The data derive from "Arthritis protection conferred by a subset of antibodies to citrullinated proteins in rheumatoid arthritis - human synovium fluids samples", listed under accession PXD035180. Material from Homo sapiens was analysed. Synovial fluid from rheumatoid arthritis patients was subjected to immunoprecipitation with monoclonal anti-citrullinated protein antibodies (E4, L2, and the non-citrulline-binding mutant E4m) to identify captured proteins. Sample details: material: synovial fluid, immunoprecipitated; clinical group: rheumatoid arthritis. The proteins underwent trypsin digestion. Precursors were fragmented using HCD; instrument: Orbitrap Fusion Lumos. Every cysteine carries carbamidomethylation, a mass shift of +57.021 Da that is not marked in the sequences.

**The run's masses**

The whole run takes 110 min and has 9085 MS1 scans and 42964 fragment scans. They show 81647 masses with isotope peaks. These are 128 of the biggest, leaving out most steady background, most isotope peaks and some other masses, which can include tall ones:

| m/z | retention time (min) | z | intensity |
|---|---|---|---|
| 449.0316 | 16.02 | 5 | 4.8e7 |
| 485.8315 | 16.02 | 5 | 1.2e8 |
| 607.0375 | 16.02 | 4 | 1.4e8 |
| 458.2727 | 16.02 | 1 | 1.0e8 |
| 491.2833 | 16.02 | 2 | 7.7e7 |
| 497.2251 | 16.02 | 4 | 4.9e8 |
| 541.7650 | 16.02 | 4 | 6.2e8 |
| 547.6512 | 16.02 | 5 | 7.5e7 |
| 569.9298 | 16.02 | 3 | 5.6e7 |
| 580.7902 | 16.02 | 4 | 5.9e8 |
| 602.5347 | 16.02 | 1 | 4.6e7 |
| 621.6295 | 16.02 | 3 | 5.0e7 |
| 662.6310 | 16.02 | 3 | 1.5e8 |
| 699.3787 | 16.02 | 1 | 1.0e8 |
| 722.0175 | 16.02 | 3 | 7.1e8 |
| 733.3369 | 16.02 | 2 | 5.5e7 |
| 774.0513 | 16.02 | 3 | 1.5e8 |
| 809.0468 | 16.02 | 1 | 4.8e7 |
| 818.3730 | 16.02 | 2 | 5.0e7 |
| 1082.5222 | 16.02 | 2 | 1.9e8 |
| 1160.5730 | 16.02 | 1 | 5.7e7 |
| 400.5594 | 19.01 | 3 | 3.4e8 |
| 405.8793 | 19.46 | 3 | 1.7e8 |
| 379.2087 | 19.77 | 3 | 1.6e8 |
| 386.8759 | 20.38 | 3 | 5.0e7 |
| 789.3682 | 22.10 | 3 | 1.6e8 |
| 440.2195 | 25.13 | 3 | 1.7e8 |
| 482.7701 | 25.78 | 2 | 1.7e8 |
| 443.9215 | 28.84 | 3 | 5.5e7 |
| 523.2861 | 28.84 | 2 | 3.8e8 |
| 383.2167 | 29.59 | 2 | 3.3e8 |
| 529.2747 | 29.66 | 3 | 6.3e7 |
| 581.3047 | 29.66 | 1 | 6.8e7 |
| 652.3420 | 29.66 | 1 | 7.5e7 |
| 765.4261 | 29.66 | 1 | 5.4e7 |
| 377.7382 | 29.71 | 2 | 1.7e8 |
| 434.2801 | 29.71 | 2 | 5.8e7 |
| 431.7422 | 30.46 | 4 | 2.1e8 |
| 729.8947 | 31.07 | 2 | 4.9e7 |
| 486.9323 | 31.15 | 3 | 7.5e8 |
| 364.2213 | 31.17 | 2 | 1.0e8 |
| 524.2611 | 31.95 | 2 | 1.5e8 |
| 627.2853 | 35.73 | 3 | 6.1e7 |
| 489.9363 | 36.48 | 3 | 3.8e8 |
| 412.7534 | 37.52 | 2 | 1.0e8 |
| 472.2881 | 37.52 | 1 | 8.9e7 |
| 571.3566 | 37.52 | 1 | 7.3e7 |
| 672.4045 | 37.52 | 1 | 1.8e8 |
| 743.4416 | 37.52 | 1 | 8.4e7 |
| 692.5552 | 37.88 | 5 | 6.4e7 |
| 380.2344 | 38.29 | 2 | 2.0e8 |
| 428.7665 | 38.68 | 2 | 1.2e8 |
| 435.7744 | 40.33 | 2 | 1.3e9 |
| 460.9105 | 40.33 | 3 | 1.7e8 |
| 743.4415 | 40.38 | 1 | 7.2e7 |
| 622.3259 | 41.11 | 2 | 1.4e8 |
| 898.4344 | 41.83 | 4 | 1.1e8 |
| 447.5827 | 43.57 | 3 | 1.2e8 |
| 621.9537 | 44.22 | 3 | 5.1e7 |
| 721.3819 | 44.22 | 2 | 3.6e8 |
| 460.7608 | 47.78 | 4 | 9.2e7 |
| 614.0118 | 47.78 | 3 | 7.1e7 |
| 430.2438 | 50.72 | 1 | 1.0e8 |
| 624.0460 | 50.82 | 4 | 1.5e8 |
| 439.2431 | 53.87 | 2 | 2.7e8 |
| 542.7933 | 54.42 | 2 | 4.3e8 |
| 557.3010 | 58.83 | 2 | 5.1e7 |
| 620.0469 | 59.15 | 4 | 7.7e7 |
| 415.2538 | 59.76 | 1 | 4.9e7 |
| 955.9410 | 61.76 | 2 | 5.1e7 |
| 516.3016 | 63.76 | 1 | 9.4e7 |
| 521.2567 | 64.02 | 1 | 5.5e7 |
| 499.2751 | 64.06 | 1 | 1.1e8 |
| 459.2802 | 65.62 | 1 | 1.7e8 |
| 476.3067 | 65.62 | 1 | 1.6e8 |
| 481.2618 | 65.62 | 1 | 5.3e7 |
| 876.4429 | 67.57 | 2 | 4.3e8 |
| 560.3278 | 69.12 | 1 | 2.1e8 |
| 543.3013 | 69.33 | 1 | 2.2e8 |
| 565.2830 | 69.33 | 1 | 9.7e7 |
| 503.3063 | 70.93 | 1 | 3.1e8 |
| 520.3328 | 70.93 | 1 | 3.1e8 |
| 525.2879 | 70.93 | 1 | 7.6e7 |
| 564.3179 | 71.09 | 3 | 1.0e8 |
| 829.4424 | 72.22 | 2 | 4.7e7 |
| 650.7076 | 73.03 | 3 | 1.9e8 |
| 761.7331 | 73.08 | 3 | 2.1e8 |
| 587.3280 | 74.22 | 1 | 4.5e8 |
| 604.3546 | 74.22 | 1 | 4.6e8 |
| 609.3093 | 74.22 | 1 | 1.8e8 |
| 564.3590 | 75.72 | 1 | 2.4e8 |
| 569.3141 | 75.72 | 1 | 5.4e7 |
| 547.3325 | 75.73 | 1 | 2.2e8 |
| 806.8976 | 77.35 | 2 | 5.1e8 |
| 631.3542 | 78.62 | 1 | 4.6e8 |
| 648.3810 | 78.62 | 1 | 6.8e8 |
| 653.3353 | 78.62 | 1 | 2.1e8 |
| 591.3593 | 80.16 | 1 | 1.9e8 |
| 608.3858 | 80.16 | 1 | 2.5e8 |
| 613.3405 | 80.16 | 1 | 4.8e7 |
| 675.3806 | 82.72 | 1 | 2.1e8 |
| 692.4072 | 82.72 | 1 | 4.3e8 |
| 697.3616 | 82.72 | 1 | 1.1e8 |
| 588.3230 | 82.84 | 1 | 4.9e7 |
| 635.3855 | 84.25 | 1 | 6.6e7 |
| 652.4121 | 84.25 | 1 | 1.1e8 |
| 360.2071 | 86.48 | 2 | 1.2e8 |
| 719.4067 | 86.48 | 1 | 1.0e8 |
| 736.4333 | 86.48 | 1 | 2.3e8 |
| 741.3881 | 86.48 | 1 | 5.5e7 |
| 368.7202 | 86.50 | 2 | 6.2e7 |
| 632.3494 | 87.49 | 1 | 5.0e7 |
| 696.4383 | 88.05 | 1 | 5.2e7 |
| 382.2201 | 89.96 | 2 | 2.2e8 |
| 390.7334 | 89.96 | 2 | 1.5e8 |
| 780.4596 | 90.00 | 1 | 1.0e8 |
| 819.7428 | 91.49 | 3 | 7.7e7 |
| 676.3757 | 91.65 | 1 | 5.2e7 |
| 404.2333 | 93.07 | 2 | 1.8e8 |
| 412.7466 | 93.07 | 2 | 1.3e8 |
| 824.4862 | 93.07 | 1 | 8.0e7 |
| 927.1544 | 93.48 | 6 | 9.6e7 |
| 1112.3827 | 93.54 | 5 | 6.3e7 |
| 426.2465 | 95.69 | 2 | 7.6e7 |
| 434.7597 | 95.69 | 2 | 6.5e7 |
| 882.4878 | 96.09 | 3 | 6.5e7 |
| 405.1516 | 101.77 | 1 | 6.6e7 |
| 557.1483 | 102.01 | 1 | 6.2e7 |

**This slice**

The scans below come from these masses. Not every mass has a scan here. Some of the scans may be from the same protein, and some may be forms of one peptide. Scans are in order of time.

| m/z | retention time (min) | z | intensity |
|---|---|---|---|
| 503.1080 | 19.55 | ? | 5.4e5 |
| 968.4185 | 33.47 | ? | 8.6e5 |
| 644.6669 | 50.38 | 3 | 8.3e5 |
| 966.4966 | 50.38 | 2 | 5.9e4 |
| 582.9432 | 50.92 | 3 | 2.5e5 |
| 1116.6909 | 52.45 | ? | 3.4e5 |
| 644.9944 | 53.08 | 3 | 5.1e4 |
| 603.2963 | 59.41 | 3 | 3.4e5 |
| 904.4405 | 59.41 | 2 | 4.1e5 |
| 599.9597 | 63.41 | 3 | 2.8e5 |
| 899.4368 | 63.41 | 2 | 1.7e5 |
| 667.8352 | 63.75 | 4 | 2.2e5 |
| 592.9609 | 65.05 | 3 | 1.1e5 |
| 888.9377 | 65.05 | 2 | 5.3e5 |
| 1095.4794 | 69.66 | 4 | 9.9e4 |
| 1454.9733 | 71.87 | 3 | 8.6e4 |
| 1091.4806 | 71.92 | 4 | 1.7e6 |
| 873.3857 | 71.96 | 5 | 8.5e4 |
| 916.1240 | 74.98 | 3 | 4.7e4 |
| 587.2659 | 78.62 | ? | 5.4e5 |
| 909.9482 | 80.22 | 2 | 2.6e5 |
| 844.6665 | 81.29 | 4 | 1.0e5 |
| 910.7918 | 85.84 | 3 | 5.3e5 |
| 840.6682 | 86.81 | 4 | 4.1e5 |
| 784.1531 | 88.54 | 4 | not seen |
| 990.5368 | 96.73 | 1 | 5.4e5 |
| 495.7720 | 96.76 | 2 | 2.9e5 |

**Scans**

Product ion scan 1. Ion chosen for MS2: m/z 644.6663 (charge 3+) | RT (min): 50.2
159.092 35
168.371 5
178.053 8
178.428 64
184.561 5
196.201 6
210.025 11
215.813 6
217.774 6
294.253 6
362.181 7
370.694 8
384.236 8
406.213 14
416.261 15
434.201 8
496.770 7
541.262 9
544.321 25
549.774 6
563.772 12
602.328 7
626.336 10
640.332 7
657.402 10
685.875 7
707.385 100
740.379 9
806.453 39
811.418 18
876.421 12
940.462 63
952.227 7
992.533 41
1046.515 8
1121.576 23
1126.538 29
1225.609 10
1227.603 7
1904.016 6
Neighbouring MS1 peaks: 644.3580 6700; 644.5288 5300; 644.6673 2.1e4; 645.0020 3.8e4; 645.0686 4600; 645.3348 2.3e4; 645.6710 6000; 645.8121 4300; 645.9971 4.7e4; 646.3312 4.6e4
Fragment assignments:
ion	m/z
y4+	416.261
y5+	544.321
y6+	707.385
y7+	806.453
y8+	992.533
y8++	496.770
y9+	1121.576
b3+	384.236
b5+	626.336
b6+	740.379
b6++	370.694
b7+	811.418
b7++	406.213
b8+	940.462
b9+	1126.538
b9++	563.772
b10+	1225.609
b6-NH3++	362.181
imm W	159.092
Ranking:
1. RNLQNNAEWVYQGAIR (very strong)
Source protein: Apolipoprotein B-100 (APOB, P04114)

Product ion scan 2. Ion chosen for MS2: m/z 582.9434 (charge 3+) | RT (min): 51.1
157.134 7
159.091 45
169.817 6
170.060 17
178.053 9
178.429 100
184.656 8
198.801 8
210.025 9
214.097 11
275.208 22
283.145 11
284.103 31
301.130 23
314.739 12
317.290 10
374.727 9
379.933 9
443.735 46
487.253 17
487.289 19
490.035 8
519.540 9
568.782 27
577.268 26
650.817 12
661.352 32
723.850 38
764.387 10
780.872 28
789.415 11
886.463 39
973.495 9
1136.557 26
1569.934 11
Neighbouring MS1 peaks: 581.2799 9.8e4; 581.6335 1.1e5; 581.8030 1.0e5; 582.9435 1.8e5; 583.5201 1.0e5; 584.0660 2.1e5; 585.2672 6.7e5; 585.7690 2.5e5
Fragment assignments:
ion	m/z
y2+	275.208
y4+	487.289
y6+	661.352
y7+	789.415
y8+	886.463
y8++	443.735
y9+	973.495
y9++	487.253
y10+	1136.557
y10++	568.782
y12++	723.850
y13++	780.872
b2+	301.130
b2-NH3+	284.103
p-NH3+++	577.268
imm W	159.091
Ranking:
1. WNFYYSPQSSPDKK (very strong)
Source protein: Apolipoprotein B-100 (APOB, P04114)

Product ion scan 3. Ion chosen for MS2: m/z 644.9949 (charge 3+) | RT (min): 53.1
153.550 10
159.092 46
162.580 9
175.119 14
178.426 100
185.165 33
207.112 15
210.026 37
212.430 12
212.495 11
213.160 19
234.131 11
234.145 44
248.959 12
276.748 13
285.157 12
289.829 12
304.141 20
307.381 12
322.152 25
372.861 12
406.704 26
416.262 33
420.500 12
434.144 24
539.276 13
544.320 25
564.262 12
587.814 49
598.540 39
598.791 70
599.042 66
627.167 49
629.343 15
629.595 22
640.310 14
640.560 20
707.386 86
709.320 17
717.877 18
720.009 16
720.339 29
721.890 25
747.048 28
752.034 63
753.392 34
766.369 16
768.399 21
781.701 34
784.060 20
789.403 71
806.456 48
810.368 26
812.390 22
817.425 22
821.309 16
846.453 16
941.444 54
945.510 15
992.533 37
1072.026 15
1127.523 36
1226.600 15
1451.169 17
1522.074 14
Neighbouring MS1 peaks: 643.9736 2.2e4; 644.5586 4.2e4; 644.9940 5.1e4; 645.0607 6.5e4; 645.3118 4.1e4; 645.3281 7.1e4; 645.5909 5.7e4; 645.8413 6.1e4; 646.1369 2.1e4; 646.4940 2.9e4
Fragment assignments:
ion	m/z
y1+	175.119
y4+	416.262
y5+	544.320
y6+	707.386
y7+	806.456
y8+	992.533
b7++	406.704
b8+	941.444
b9+	1127.523
b9++	564.262
b10+	1226.600
y13-NH3++	766.369
imm W	159.092
Ranking:
1. RN[Deamidated]LQNNAEWVYQGAIR (very weak)
2. RNLQNN[Deamidated]AEWVYQGAIR (very weak)
3. RNLQN[Deamidated]NAEWVYQGAIR (very weak)
4. RNLQ[Deamidated]NNAEWVYQGAIR (very weak)
Source protein: Apolipoprotein B-100 (APOB, P04114)

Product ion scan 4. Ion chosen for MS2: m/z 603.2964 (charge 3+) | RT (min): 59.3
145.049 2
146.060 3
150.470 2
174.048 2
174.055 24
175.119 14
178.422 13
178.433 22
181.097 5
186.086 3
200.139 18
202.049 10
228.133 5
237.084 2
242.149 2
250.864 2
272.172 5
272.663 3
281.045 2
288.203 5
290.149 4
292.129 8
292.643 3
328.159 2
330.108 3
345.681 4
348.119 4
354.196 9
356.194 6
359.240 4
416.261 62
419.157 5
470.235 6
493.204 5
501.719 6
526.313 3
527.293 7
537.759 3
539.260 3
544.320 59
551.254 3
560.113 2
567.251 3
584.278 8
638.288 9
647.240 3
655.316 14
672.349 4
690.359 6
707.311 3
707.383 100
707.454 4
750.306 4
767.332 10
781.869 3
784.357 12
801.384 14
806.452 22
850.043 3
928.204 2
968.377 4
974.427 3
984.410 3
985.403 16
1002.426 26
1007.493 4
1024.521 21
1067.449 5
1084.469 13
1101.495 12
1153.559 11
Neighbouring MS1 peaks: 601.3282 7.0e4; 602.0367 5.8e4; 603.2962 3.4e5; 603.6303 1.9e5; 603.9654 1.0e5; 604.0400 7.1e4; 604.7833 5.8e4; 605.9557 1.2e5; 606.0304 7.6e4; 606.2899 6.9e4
Against scan 1, the neutral mass is about 124.11 Da lighter. The peaks in common include scan 1's y4+, y5+, y6+ and y7+. Moved by the same mass: that scan's b9+ to 1002.426 (b8+ here), b10+ to 1101.495 (b9+ here).
Fragment assignments:
ion	m/z
y1+	175.119
y2+	288.203
y3+	359.240
y4+	416.261
y5+	544.320
y5++	272.663
y6+	707.383
y6++	354.196
y7+	806.452
y8+	1024.521
y9+	1153.559
b2+	228.133
b3+	356.194
b4+	470.235
b5+	584.278
b6+	655.316
b7+	784.357
b8+	1002.426
b9+	1101.495
y5-NH3+	527.293
y6-NH3+	690.359
y6-NH3++	345.681
y8-NH3+	1007.493
y13-H2O++	781.869
b5-NH3+	567.251
b6-NH3+	638.288
b7-NH3+	767.332
b8-H2O+	984.410
b8-NH3+	985.403
b9-NH3+	1084.469
a2+	200.139
a8+	974.427
internal-NA	186.086
internal-LQ	242.149
internal-YQ	292.129
internal-EW[Dioxidation]-H2O	330.108
internal-EW[Dioxidation]	348.119
internal-AEW[Dioxidation]	419.157
Ranking:
1. NLQNNAEW[Dioxidation]VYQGAIR (strong)
Source protein: Apolipoprotein B-100 (APOB, P04114)

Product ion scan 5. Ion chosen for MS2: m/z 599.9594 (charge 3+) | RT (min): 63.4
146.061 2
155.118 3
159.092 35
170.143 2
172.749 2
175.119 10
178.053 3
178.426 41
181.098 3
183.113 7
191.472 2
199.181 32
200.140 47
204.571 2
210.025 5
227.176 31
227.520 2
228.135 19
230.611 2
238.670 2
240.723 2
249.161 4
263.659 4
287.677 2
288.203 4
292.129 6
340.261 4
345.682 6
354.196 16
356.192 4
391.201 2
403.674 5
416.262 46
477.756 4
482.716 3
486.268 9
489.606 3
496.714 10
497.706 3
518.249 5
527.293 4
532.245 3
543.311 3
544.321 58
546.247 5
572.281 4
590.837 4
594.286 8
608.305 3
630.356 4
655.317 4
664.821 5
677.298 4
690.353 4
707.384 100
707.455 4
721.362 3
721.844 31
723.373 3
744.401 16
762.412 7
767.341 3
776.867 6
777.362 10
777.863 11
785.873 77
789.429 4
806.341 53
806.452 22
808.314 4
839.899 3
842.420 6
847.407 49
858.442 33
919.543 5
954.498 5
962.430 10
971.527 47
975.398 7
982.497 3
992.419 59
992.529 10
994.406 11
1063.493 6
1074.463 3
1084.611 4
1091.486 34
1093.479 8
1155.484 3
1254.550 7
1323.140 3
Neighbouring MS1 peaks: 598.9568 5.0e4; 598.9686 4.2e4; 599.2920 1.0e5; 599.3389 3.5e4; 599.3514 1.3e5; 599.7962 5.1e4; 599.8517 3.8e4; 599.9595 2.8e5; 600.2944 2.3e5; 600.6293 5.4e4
Relative to scan 4, the neutral mass is about 10.01 Da lighter. Recurring here: scan 4's b6+, y1+, y2+, y4+, y5+, y6+, y6++ and y7+. Moved by the same mass: scan 4's b8+ to 992.419, b9+ to 1091.486.
Fragment assignments:
ion	m/z
y1+	175.119
y2+	288.203
y4+	416.262
y5+	544.321
y6+	707.384
y6++	354.196
y7+	806.452
y8+	992.529
y9++	572.281
y11++	664.821
y12++	721.844
y13++	785.873
y14++	842.420
b2+	228.135
b3+	356.192
b6+	655.317
b7+	806.341
b8+	992.419
b9+	1091.486
b10+	1254.550
y5-NH3+	527.293
y6-NH3+	690.353
y6-NH3++	345.682
y7-NH3+	789.429
y13-H2O++	776.867
y13-NH3++	777.362
b8-NH3+	975.398
b9-NH3+	1074.463
a2+	200.140
a9+	1063.493
p-NH3+++	594.286
internal-YQ	292.129
internal-VYQ	391.201
imm W	159.092
y13-NH3++ isotope	777.863
Ranking:
1. NLQNNAEWVYQGAIR with a sodium ion in place of a proton (+21.982 Da); the site is not settled (strong)
Source protein: Apolipoprotein B-100 (APOB, P04114)

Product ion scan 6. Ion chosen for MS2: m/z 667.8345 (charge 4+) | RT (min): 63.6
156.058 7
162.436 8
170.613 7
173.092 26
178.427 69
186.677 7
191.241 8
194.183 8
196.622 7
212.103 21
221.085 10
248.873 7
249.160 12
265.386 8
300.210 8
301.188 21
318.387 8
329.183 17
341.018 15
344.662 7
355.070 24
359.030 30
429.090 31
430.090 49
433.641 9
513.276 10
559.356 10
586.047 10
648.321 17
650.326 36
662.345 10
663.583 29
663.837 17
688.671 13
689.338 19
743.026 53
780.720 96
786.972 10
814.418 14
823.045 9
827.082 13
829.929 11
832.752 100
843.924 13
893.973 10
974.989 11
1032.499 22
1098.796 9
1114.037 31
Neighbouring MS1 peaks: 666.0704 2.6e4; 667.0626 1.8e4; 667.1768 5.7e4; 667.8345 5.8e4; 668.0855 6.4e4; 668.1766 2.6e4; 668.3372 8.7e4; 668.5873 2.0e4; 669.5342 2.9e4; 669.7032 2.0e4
Fragment assignments:
ion	m/z
y5+	559.356
y13++	843.924
y15++	974.989
y15+++	650.326
y16++	1032.499
y16+++	688.671
y17++	1114.037
y17+++	743.026
y18+++	780.720
y20+++	832.752
b2+	173.092
b4+	329.183
b3-H2O+	212.103
a4+	301.188
p-NH3++++	663.583
p-NH3++++ isotope	663.837
Ranking:
1. ATGVLYDYVNKYHW[Dioxidation]EHTGLTLR (very weak)
Source protein: Apolipoprotein B-100 (APOB, P04114), if the peptide is right

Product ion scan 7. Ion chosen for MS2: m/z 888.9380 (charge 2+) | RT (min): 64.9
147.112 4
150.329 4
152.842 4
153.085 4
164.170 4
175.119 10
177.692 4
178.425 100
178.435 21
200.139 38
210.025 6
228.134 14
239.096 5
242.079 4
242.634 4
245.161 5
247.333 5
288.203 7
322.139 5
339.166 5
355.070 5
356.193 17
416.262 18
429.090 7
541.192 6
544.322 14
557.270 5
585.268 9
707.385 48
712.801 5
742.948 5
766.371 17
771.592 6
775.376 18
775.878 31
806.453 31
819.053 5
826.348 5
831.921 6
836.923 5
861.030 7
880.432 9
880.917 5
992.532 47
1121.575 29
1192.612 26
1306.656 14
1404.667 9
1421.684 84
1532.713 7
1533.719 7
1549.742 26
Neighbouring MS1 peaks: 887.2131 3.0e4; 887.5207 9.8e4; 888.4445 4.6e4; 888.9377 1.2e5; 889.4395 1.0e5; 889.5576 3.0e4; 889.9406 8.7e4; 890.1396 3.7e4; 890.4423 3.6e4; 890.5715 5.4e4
Compared with scan 5, the neutral mass is about 20.99 Da lighter. Shared peaks include scan 5's b3+, y1+, y2+, y4+, y5+, y6+, y7+ and y8+. Moved by the same mass, divided by the ion's charge: scan 5's y13++ to 775.376, y14++ to 831.921.
Fragment assignments:
ion	m/z
y1+	175.119
y2+	288.203
y4+	416.262
y5+	544.322
y6+	707.385
y7+	806.453
y8+	992.532
y9+	1121.575
y10+	1192.612
y11+	1306.656
y12+	1421.684
y13+	1549.742
y13++	775.376
y14++	831.921
b2+	228.134
b3+	356.193
b5+	585.268
y12-NH3+	1404.667
y13-NH3+	1532.713
y13-H2O++	766.371
b3-NH3+	339.166
a2+	200.139
a5+	557.270
p-NH3++	880.432
y13++ isotope	775.878
y13-NH3+ isotope	1533.719
Ranking:
1. NLQN[Deamidated]NAEWVYQGAIR (strong)
Source protein: Apolipoprotein B-100 (APOB, P04114)

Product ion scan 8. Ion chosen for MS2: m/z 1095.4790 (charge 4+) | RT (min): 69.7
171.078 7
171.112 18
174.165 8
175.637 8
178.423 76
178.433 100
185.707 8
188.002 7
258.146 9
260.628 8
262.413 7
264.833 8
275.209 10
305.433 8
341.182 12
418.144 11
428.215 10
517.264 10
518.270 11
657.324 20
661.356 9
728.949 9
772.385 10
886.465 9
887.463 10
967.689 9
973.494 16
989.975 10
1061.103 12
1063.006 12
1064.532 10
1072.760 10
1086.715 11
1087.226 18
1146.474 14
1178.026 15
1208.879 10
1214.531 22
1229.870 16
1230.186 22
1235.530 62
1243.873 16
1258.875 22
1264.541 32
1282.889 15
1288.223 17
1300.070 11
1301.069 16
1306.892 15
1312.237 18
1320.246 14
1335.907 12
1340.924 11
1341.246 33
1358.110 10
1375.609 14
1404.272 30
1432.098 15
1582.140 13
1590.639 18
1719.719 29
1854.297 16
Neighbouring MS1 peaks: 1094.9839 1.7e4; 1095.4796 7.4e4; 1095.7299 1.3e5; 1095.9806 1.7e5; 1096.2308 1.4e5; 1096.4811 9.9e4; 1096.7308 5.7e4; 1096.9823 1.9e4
Fragment assignments:
ion	m/z
y2+	275.209
y6+	661.356
y8+	886.465
y9+	973.494
y26++	1590.639
y29+++	1146.474
y32+++	1235.530
y33+++	1264.541
y34+++	1288.223
y36+++	1340.924
b2+	171.112
b3+	258.146
b6+	517.264
b9+	772.385
b26++	1301.069
y26-NH3++	1582.140
b4-H2O+	341.182
b5-H2O+	428.215
b8-H2O+	657.324
y8+ isotope	887.463
Ranking:
1. GISTSAASPAVGTVGMDM[Oxidation]DEDDDFSKW[Dioxidation]NFYYSPQSSPDKK (very weak)
2. GISTSAASPAVGTVGM[Oxidation]DMDEDDDFSKW[Dioxidation]NFYYSPQSSPDKK (very weak)
3. GISTSAASPAVGTVGM[Oxidation]DM[Dioxidation]DEDDDFSKWNFYYSPQSSPDKK (very weak)
Source protein: Apolipoprotein B-100 (APOB, P04114), if the peptide is right

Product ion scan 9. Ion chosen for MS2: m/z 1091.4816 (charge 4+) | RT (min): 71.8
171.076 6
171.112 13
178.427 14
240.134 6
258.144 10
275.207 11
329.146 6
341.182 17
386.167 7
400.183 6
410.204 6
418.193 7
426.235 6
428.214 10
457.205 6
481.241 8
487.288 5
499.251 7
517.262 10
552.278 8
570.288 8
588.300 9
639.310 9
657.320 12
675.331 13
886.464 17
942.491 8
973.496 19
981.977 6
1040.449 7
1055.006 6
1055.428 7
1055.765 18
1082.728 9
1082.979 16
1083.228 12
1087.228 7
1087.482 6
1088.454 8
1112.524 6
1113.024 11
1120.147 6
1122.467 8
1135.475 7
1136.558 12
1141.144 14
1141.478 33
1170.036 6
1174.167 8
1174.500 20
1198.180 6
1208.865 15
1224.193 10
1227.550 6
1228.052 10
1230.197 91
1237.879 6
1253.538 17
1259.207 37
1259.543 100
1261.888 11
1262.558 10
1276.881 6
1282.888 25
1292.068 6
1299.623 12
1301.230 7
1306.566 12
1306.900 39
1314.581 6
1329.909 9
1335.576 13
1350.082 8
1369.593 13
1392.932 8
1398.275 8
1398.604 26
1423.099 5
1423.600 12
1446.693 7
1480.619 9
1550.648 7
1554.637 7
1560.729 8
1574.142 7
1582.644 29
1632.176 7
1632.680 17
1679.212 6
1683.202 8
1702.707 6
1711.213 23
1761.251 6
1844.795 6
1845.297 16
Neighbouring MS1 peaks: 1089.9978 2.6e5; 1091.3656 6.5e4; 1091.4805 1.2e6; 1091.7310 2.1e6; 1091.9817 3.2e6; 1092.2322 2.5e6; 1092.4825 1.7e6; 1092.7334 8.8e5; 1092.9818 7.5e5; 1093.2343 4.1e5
Compared with scan 2, this peptide measures about 2616.09 Da heavier. Shared peaks include scan 2's y2+, y4+, y8+, y9+ and y10+.
Fragment assignments:
ion	m/z
y2+	275.207
y4+	487.288
y8+	886.464
y9+	973.496
y10+	1136.558
y11+	1299.623
y12+	1446.693
y13+	1560.729
y17++	1055.006
y18++	1112.524
y19++	1170.036
y20++	1227.550
y21++	1292.068
y23++	1423.099
y24++	1480.619
y26++	1582.644
y26+++	1055.428
y27++	1632.176
y27+++	1088.454
y29++	1711.213
y29+++	1141.144
y30+++	1174.167
y32++	1844.795
y32+++	1230.197
y33+++	1259.207
y34+++	1282.888
y35+++	1306.566
y36+++	1335.576
y38+++	1398.275
b2+	171.112
b3+	258.144
b6+	517.262
b7+	588.300
b8+	675.331
b11+	942.491
y26-CH4SO++	1550.648
y26-NH3++	1574.142
y29-CH4SO++	1679.212
y29-NH3++	1702.707
b3-H2O+	240.134
b4-H2O+	341.182
b5-H2O+	428.214
b6-H2O+	499.251
b7-H2O+	570.288
b8-H2O+	657.320
p-NH3++++	1087.228
internal-SPQS	400.183
internal-PAVGT	426.235
y26+++ isotope	1055.765
p-NH3++++ isotope	1087.482
y18++ isotope	1113.024
y29+++ isotope	1141.478
y30+++ isotope	1174.500
y20++ isotope	1228.052
y33+++ isotope	1259.543
y35+++ isotope	1306.900
y38+++ isotope	1398.604
y23++ isotope	1423.600
y27++ isotope	1632.680
y32++ isotope	1845.297
Ranking:
1. GISTSAASPAVGTVGM[Oxidation]DM[Oxidation]DEDDDFSKWNFYYSPQSSPDKK (very strong)
Source protein: Apolipoprotein B-100 (APOB, P04114)

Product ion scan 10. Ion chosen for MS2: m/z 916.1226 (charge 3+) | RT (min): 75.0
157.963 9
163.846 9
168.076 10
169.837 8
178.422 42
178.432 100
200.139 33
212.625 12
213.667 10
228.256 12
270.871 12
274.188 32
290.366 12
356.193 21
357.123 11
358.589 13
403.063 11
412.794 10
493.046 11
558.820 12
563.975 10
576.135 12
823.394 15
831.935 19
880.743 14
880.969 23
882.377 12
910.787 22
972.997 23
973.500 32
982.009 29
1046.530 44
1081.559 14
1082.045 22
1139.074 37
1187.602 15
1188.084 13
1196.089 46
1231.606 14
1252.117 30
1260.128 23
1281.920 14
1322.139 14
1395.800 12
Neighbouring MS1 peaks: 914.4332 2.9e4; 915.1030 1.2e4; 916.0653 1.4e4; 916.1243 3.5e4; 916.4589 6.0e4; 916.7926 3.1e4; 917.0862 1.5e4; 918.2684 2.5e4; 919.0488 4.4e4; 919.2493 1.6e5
Fragment assignments:
ion	m/z
y2+	274.188
y8+	973.500
y15++	880.969
y16++	982.009
y17++	1046.530
y18++	1082.045
y19++	1139.074
y20++	1196.089
y21++	1260.128
b3+	356.193
y16-H2O++	972.997
a2+	200.139
Ranking:
1. NLQNNAEW[Oxidation]VYQGAIRQIDDIDVR (weak)
Source protein: Apolipoprotein B-100 (APOB, P04114), if the peptide is right

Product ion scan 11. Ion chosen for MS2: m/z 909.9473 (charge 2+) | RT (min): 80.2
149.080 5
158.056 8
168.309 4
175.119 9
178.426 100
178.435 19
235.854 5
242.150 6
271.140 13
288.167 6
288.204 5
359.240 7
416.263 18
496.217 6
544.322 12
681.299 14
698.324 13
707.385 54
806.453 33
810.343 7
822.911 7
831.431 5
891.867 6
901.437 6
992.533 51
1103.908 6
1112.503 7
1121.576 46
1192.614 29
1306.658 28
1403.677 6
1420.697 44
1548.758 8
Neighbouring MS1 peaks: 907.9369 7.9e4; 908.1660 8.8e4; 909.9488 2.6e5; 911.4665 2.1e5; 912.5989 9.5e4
Relative to scan 4, the neutral mass is about 11.01 Da heavier. Recurring here: that scan's y1+, y2+, y3+, y4+, y5+, y6+ and y7+.
Fragment assignments:
ion	m/z
y1+	175.119
y2+	288.204
y3+	359.240
y4+	416.263
y5+	544.322
y6+	707.385
y7+	806.453
y8+	992.533
y9+	1121.576
y10+	1192.614
y11+	1306.658
y12+	1420.697
y13+	1548.758
y14++	831.431
b1+	158.056
b2+	271.140
b6+	698.324
y12-NH3+	1403.677
y14-NH3++	822.911
b4-NH3+	496.217
b6-NH3+	681.299
b7-NH3+	810.343
p-NH3++	901.437
internal-LQ	242.150
Ranking:
1. [Carbamyl]-NLQNNAEWVYQGAIR (moderate)
Source protein: Apolipoprotein B-100 (APOB, P04114), if the peptide is right

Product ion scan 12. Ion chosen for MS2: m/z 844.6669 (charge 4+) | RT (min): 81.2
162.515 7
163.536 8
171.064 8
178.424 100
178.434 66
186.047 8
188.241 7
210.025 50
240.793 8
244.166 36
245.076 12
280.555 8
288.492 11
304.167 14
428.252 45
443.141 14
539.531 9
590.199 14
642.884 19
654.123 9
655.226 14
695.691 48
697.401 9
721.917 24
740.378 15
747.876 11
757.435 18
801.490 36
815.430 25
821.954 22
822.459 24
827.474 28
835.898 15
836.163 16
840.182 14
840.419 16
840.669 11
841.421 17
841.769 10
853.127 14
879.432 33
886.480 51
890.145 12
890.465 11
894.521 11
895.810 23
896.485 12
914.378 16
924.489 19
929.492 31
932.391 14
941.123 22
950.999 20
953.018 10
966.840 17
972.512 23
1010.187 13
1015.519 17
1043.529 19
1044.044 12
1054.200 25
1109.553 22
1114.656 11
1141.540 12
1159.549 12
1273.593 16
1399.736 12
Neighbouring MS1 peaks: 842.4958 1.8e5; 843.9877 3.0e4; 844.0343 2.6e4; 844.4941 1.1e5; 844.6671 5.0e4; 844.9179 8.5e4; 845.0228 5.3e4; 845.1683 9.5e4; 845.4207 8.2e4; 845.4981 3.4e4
Fragment assignments:
ion	m/z
y2+	244.166
y10+	1114.656
y12++	642.884
y14++	721.917
y15++	757.435
y16++	821.954
y17++	886.480
y18++	950.999
y22+++	815.430
y23+++	853.127
y24+++	895.810
y25+++	929.492
y26+++	972.512
y27+++	1015.519
b5+	590.199
b8+	932.391
b10+	1159.549
b11+	1273.593
y19-NH3++	1043.529
b4-H2O+	443.141
b8-H2O+	914.378
b10-H2O+	1141.540
p-NH3++++	840.419
y16++ isotope	822.459
p-NH3++++ isotope	840.669
Ranking:
1. ESDEETQIKVNW[Oxidation]EEEAASGLLTSLKDNVPK (moderate)
Source protein: Apolipoprotein B-100 (APOB, P04114), if the peptide is right

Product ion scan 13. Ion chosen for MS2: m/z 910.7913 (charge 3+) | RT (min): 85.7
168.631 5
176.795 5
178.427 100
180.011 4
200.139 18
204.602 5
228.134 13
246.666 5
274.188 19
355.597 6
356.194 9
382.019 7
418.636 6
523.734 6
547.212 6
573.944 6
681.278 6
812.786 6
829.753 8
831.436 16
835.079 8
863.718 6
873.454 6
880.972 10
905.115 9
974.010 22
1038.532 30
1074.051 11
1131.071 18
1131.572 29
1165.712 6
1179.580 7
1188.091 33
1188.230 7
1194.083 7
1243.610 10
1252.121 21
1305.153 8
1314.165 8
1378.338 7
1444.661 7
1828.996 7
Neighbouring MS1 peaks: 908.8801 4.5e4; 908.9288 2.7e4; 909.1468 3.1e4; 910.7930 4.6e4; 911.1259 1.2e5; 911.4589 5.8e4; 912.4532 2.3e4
Compared with scan 5, the neutral mass is about 932.50 Da heavier. Recurring here: scan 5's b2+ and b3+. Moved by the same mass, divided by the ion's charge: that scan's y9++ to 1038.532 (y17++ here), y11++ to 1131.071 (y19++ here), y12++ to 1188.091 (y20++ here), y13++ to 1252.121 (y21++ here).
Fragment assignments:
ion	m/z
y2+	274.188
y14++	831.436
y15++	880.972
y16++	974.010
y17++	1038.532
y18++	1074.051
y19++	1131.071
y20++	1188.091
y21++	1252.121
y21+++	835.079
b2+	228.134
b3+	356.194
y20-NH3++	1179.580
y21-NH3++	1243.610
a2+	200.139
p-NH3+++	905.115
y19++ isotope	1131.572
Ranking:
1. NLQNNAEWVYQGAIRQIDDIDVR (strong)
Source protein: Apolipoprotein B-100 (APOB, P04114)

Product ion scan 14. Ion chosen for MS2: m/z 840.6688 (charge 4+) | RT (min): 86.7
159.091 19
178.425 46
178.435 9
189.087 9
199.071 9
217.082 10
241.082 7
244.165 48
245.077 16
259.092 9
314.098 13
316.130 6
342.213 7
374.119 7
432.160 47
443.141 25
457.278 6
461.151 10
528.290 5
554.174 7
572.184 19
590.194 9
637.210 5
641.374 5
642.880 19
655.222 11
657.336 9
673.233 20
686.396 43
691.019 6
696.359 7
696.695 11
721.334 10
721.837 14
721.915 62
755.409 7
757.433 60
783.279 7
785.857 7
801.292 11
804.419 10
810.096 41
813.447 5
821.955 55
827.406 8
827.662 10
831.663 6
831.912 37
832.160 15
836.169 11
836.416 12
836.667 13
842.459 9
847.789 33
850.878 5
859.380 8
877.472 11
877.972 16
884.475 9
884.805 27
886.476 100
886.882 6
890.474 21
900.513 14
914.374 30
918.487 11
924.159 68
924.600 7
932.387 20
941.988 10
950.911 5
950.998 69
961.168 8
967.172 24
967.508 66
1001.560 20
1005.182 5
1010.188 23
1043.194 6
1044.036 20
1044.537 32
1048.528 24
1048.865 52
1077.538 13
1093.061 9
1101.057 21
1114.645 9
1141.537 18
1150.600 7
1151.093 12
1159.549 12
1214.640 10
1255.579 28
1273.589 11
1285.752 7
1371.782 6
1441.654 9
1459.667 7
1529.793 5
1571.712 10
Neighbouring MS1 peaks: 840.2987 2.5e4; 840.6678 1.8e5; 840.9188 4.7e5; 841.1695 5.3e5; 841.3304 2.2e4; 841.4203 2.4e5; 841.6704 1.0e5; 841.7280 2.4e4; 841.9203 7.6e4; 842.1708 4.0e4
Fragment assignments:
ion	m/z
y2+	244.165
y4+	457.278
y8+	900.513
y9+	1001.560
y10+	1114.645
y12++	642.880
y13+	1371.782
y13++	686.396
y14++	721.915
y15++	757.433
y16++	821.955
y17++	886.476
y18++	950.998
y19++	1044.036
y19+++	696.359
y20++	1101.057
y21++	1150.600
y22++	1214.640
y22+++	810.096
y23+++	847.789
y24+++	890.474
y25+++	924.159
y26+++	967.172
y27+++	1010.188
y28+++	1048.528
y29+++	1077.538
b2+	217.082
b4+	461.151
b5+	590.194
b8+	932.387
b10+	1159.549
b11+	1273.589
b12+	1459.667
b14++	859.380
y16-NH3++	813.447
y17-H2O++	877.472
y18-H2O++	941.988
b2-H2O+	199.071
b3-H2O+	314.098
b4-H2O+	443.141
b5-H2O+	572.184
b6-H2O+	673.233
b7-H2O+	801.292
b8-H2O+	914.374
b10-H2O+	1141.537
b11-H2O+	1255.579
b12-H2O+	1441.654
b12-H2O++	721.334
b13-H2O++	785.857
b16-NH3++	950.911
a2+	189.087
p-H2O++++	836.169
p-NH3++++	836.416
internal-EE-H2O	241.082
internal-DE	245.077
internal-EE	259.092
internal-WE	316.130
internal-KVN	342.213
internal-DEE	374.119
internal-KVNW	528.290
imm W	159.091
y19+++ isotope	696.695
b12-H2O++ isotope	721.837
p-NH3++++ isotope	836.667
y17-H2O++ isotope	877.972
y26+++ isotope	967.508
y19++ isotope	1044.537
y28+++ isotope	1048.865
y21++ isotope	1151.093
Ranking:
1. ESDEETQIKVNWEEEAASGLLTSLKDNVPK (very strong)
Source protein: Apolipoprotein B-100 (APOB, P04114)

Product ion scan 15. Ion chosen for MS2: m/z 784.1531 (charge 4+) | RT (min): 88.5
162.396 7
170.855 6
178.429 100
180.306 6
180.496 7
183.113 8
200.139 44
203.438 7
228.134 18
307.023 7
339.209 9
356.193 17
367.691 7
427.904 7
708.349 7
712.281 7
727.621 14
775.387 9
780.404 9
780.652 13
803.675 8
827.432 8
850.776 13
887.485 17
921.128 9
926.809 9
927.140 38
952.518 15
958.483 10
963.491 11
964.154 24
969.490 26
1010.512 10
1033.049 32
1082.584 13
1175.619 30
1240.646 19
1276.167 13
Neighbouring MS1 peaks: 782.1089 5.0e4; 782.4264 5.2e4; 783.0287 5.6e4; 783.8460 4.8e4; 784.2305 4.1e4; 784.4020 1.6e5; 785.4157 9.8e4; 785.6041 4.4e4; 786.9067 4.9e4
Compared with scan 13, the neutral mass is about 403.23 Da heavier. Recurring here: that scan's b2+ and b3+. Shifted by that mass, divided by the ion's charge: scan 13's y14++ to 1033.049 (y17++ here), y15++ to 1082.584 (y18++ here), y16++ to 1175.619 (y19++ here), y21+++ to 969.490 (y24+++ here).
Fragment assignments:
ion	m/z
y5++	339.209
y15++	887.485
y17++	1033.049
y18++	1082.584
y19++	1175.619
y21+++	850.776
y23+++	926.809
y24+++	969.490
b2+	228.134
b3+	356.193
a2+	200.139
Ranking:
1. NLQNNAEWVYQGAIRQIDDIDVRFQK (strong)
Source protein: Apolipoprotein B-100 (APOB, P04114)

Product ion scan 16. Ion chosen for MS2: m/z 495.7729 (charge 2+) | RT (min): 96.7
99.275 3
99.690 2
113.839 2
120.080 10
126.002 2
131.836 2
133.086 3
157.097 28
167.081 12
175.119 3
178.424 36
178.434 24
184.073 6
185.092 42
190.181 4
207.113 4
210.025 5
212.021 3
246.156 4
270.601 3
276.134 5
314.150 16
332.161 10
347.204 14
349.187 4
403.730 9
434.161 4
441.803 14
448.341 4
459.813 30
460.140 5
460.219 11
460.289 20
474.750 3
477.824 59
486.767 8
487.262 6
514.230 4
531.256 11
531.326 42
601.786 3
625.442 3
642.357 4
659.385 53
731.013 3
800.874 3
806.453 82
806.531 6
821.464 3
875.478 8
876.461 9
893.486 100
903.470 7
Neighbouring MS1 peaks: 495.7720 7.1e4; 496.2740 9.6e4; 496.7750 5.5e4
Fragment assignments:
ion	m/z
y1+	175.119
y2+	246.156
y3+	347.204
y4+	460.289
y5+	531.326
y6+	659.385
y7+	806.453
y7++	403.730
y8+	893.486
b2+	185.092
b3+	332.161
b4+	460.219
b5+	531.256
y6-NH3+	642.357
y8-H2O+	875.478
y8-NH3+	876.461
b2-H2O+	167.081
b3-H2O+	314.150
b5-NH3+	514.230
a2+	157.097
p-H2O++	486.767
p-NH3++	487.262
internal-FQ	276.134
imm F	120.080
Ranking:
1. PSFQALTAR (very strong)
Source protein: Apolipoprotein B-100 (APOB, P04114)

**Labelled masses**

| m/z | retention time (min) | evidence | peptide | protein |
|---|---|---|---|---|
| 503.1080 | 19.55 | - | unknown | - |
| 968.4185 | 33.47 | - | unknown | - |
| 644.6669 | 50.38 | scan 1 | RNLQNNAEWVYQGAIR | APOB |
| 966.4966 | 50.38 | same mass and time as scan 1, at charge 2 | RNLQNNAEWVYQGAIR | APOB |
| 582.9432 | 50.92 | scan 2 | WNFYYSPQSSPDKK | APOB |
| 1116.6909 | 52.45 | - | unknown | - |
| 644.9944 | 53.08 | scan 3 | RN[Deamidated]LQNNAEWVYQGAIR (site uncertain) | APOB |
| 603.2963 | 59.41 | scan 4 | NLQNNAEW[Dioxidation]VYQGAIR | APOB |
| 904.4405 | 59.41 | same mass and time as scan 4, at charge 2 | NLQNNAEW[Dioxidation]VYQGAIR | APOB |
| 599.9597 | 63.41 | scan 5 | NLQNNAEWVYQGAIR with a sodium ion in place of a proton (+21.982 Da) (unlocalised) | APOB |
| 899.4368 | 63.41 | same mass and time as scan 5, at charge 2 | NLQNNAEWVYQGAIR with a sodium ion in place of a proton (+21.982 Da) (unlocalised) | APOB |
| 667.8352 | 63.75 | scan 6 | ATGVLYDYVNKYHW[Dioxidation]EHTGLTLR (only a guess) | APOB, if the peptide is right |
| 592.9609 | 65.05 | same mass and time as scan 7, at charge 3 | NLQN[Deamidated]NAEWVYQGAIR | APOB |
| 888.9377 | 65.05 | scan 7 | NLQN[Deamidated]NAEWVYQGAIR | APOB |
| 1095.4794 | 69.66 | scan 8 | GISTSAASPAVGTVGMDM[Oxidation]DEDDDFSKW[Dioxidation]NFYYSPQSSPDKK (only a guess) | APOB, if the peptide is right |
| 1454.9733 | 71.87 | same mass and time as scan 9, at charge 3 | GISTSAASPAVGTVGM[Oxidation]DM[Oxidation]DEDDDFSKWNFYYSPQSSPDKK | APOB |
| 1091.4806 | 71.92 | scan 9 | GISTSAASPAVGTVGM[Oxidation]DM[Oxidation]DEDDDFSKWNFYYSPQSSPDKK | APOB |
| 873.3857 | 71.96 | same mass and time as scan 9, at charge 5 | GISTSAASPAVGTVGM[Oxidation]DM[Oxidation]DEDDDFSKWNFYYSPQSSPDKK | APOB |
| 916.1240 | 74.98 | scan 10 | NLQNNAEW[Oxidation]VYQGAIRQIDDIDVR (only a guess) | APOB, if the peptide is right |
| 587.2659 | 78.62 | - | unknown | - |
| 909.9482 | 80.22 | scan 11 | [Carbamyl]-NLQNNAEWVYQGAIR (uncertain) | APOB, if the peptide is right |
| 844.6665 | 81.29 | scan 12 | ESDEETQIKVNW[Oxidation]EEEAASGLLTSLKDNVPK (uncertain) | APOB, if the peptide is right |
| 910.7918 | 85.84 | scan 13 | NLQNNAEWVYQGAIRQIDDIDVR | APOB |
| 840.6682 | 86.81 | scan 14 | ESDEETQIKVNWEEEAASGLLTSLKDNVPK | APOB |
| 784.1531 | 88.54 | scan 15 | NLQNNAEWVYQGAIRQIDDIDVRFQK | APOB |
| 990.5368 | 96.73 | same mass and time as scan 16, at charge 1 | PSFQALTAR | APOB |
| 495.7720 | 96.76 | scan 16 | PSFQALTAR | APOB |

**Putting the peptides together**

- Scans 1, 2, 3, 4, 5, 7, 9, 13, 14, 15 and 16: 8 peptides of Apolipoprotein B-100 (APOB, P04114). These scans cover residues 3878-3886, 3996-4035, 4047-4076 and 4106-4132 of its 4563 residues. Scans 6, 8, 10, 11 and 12 may belong here too.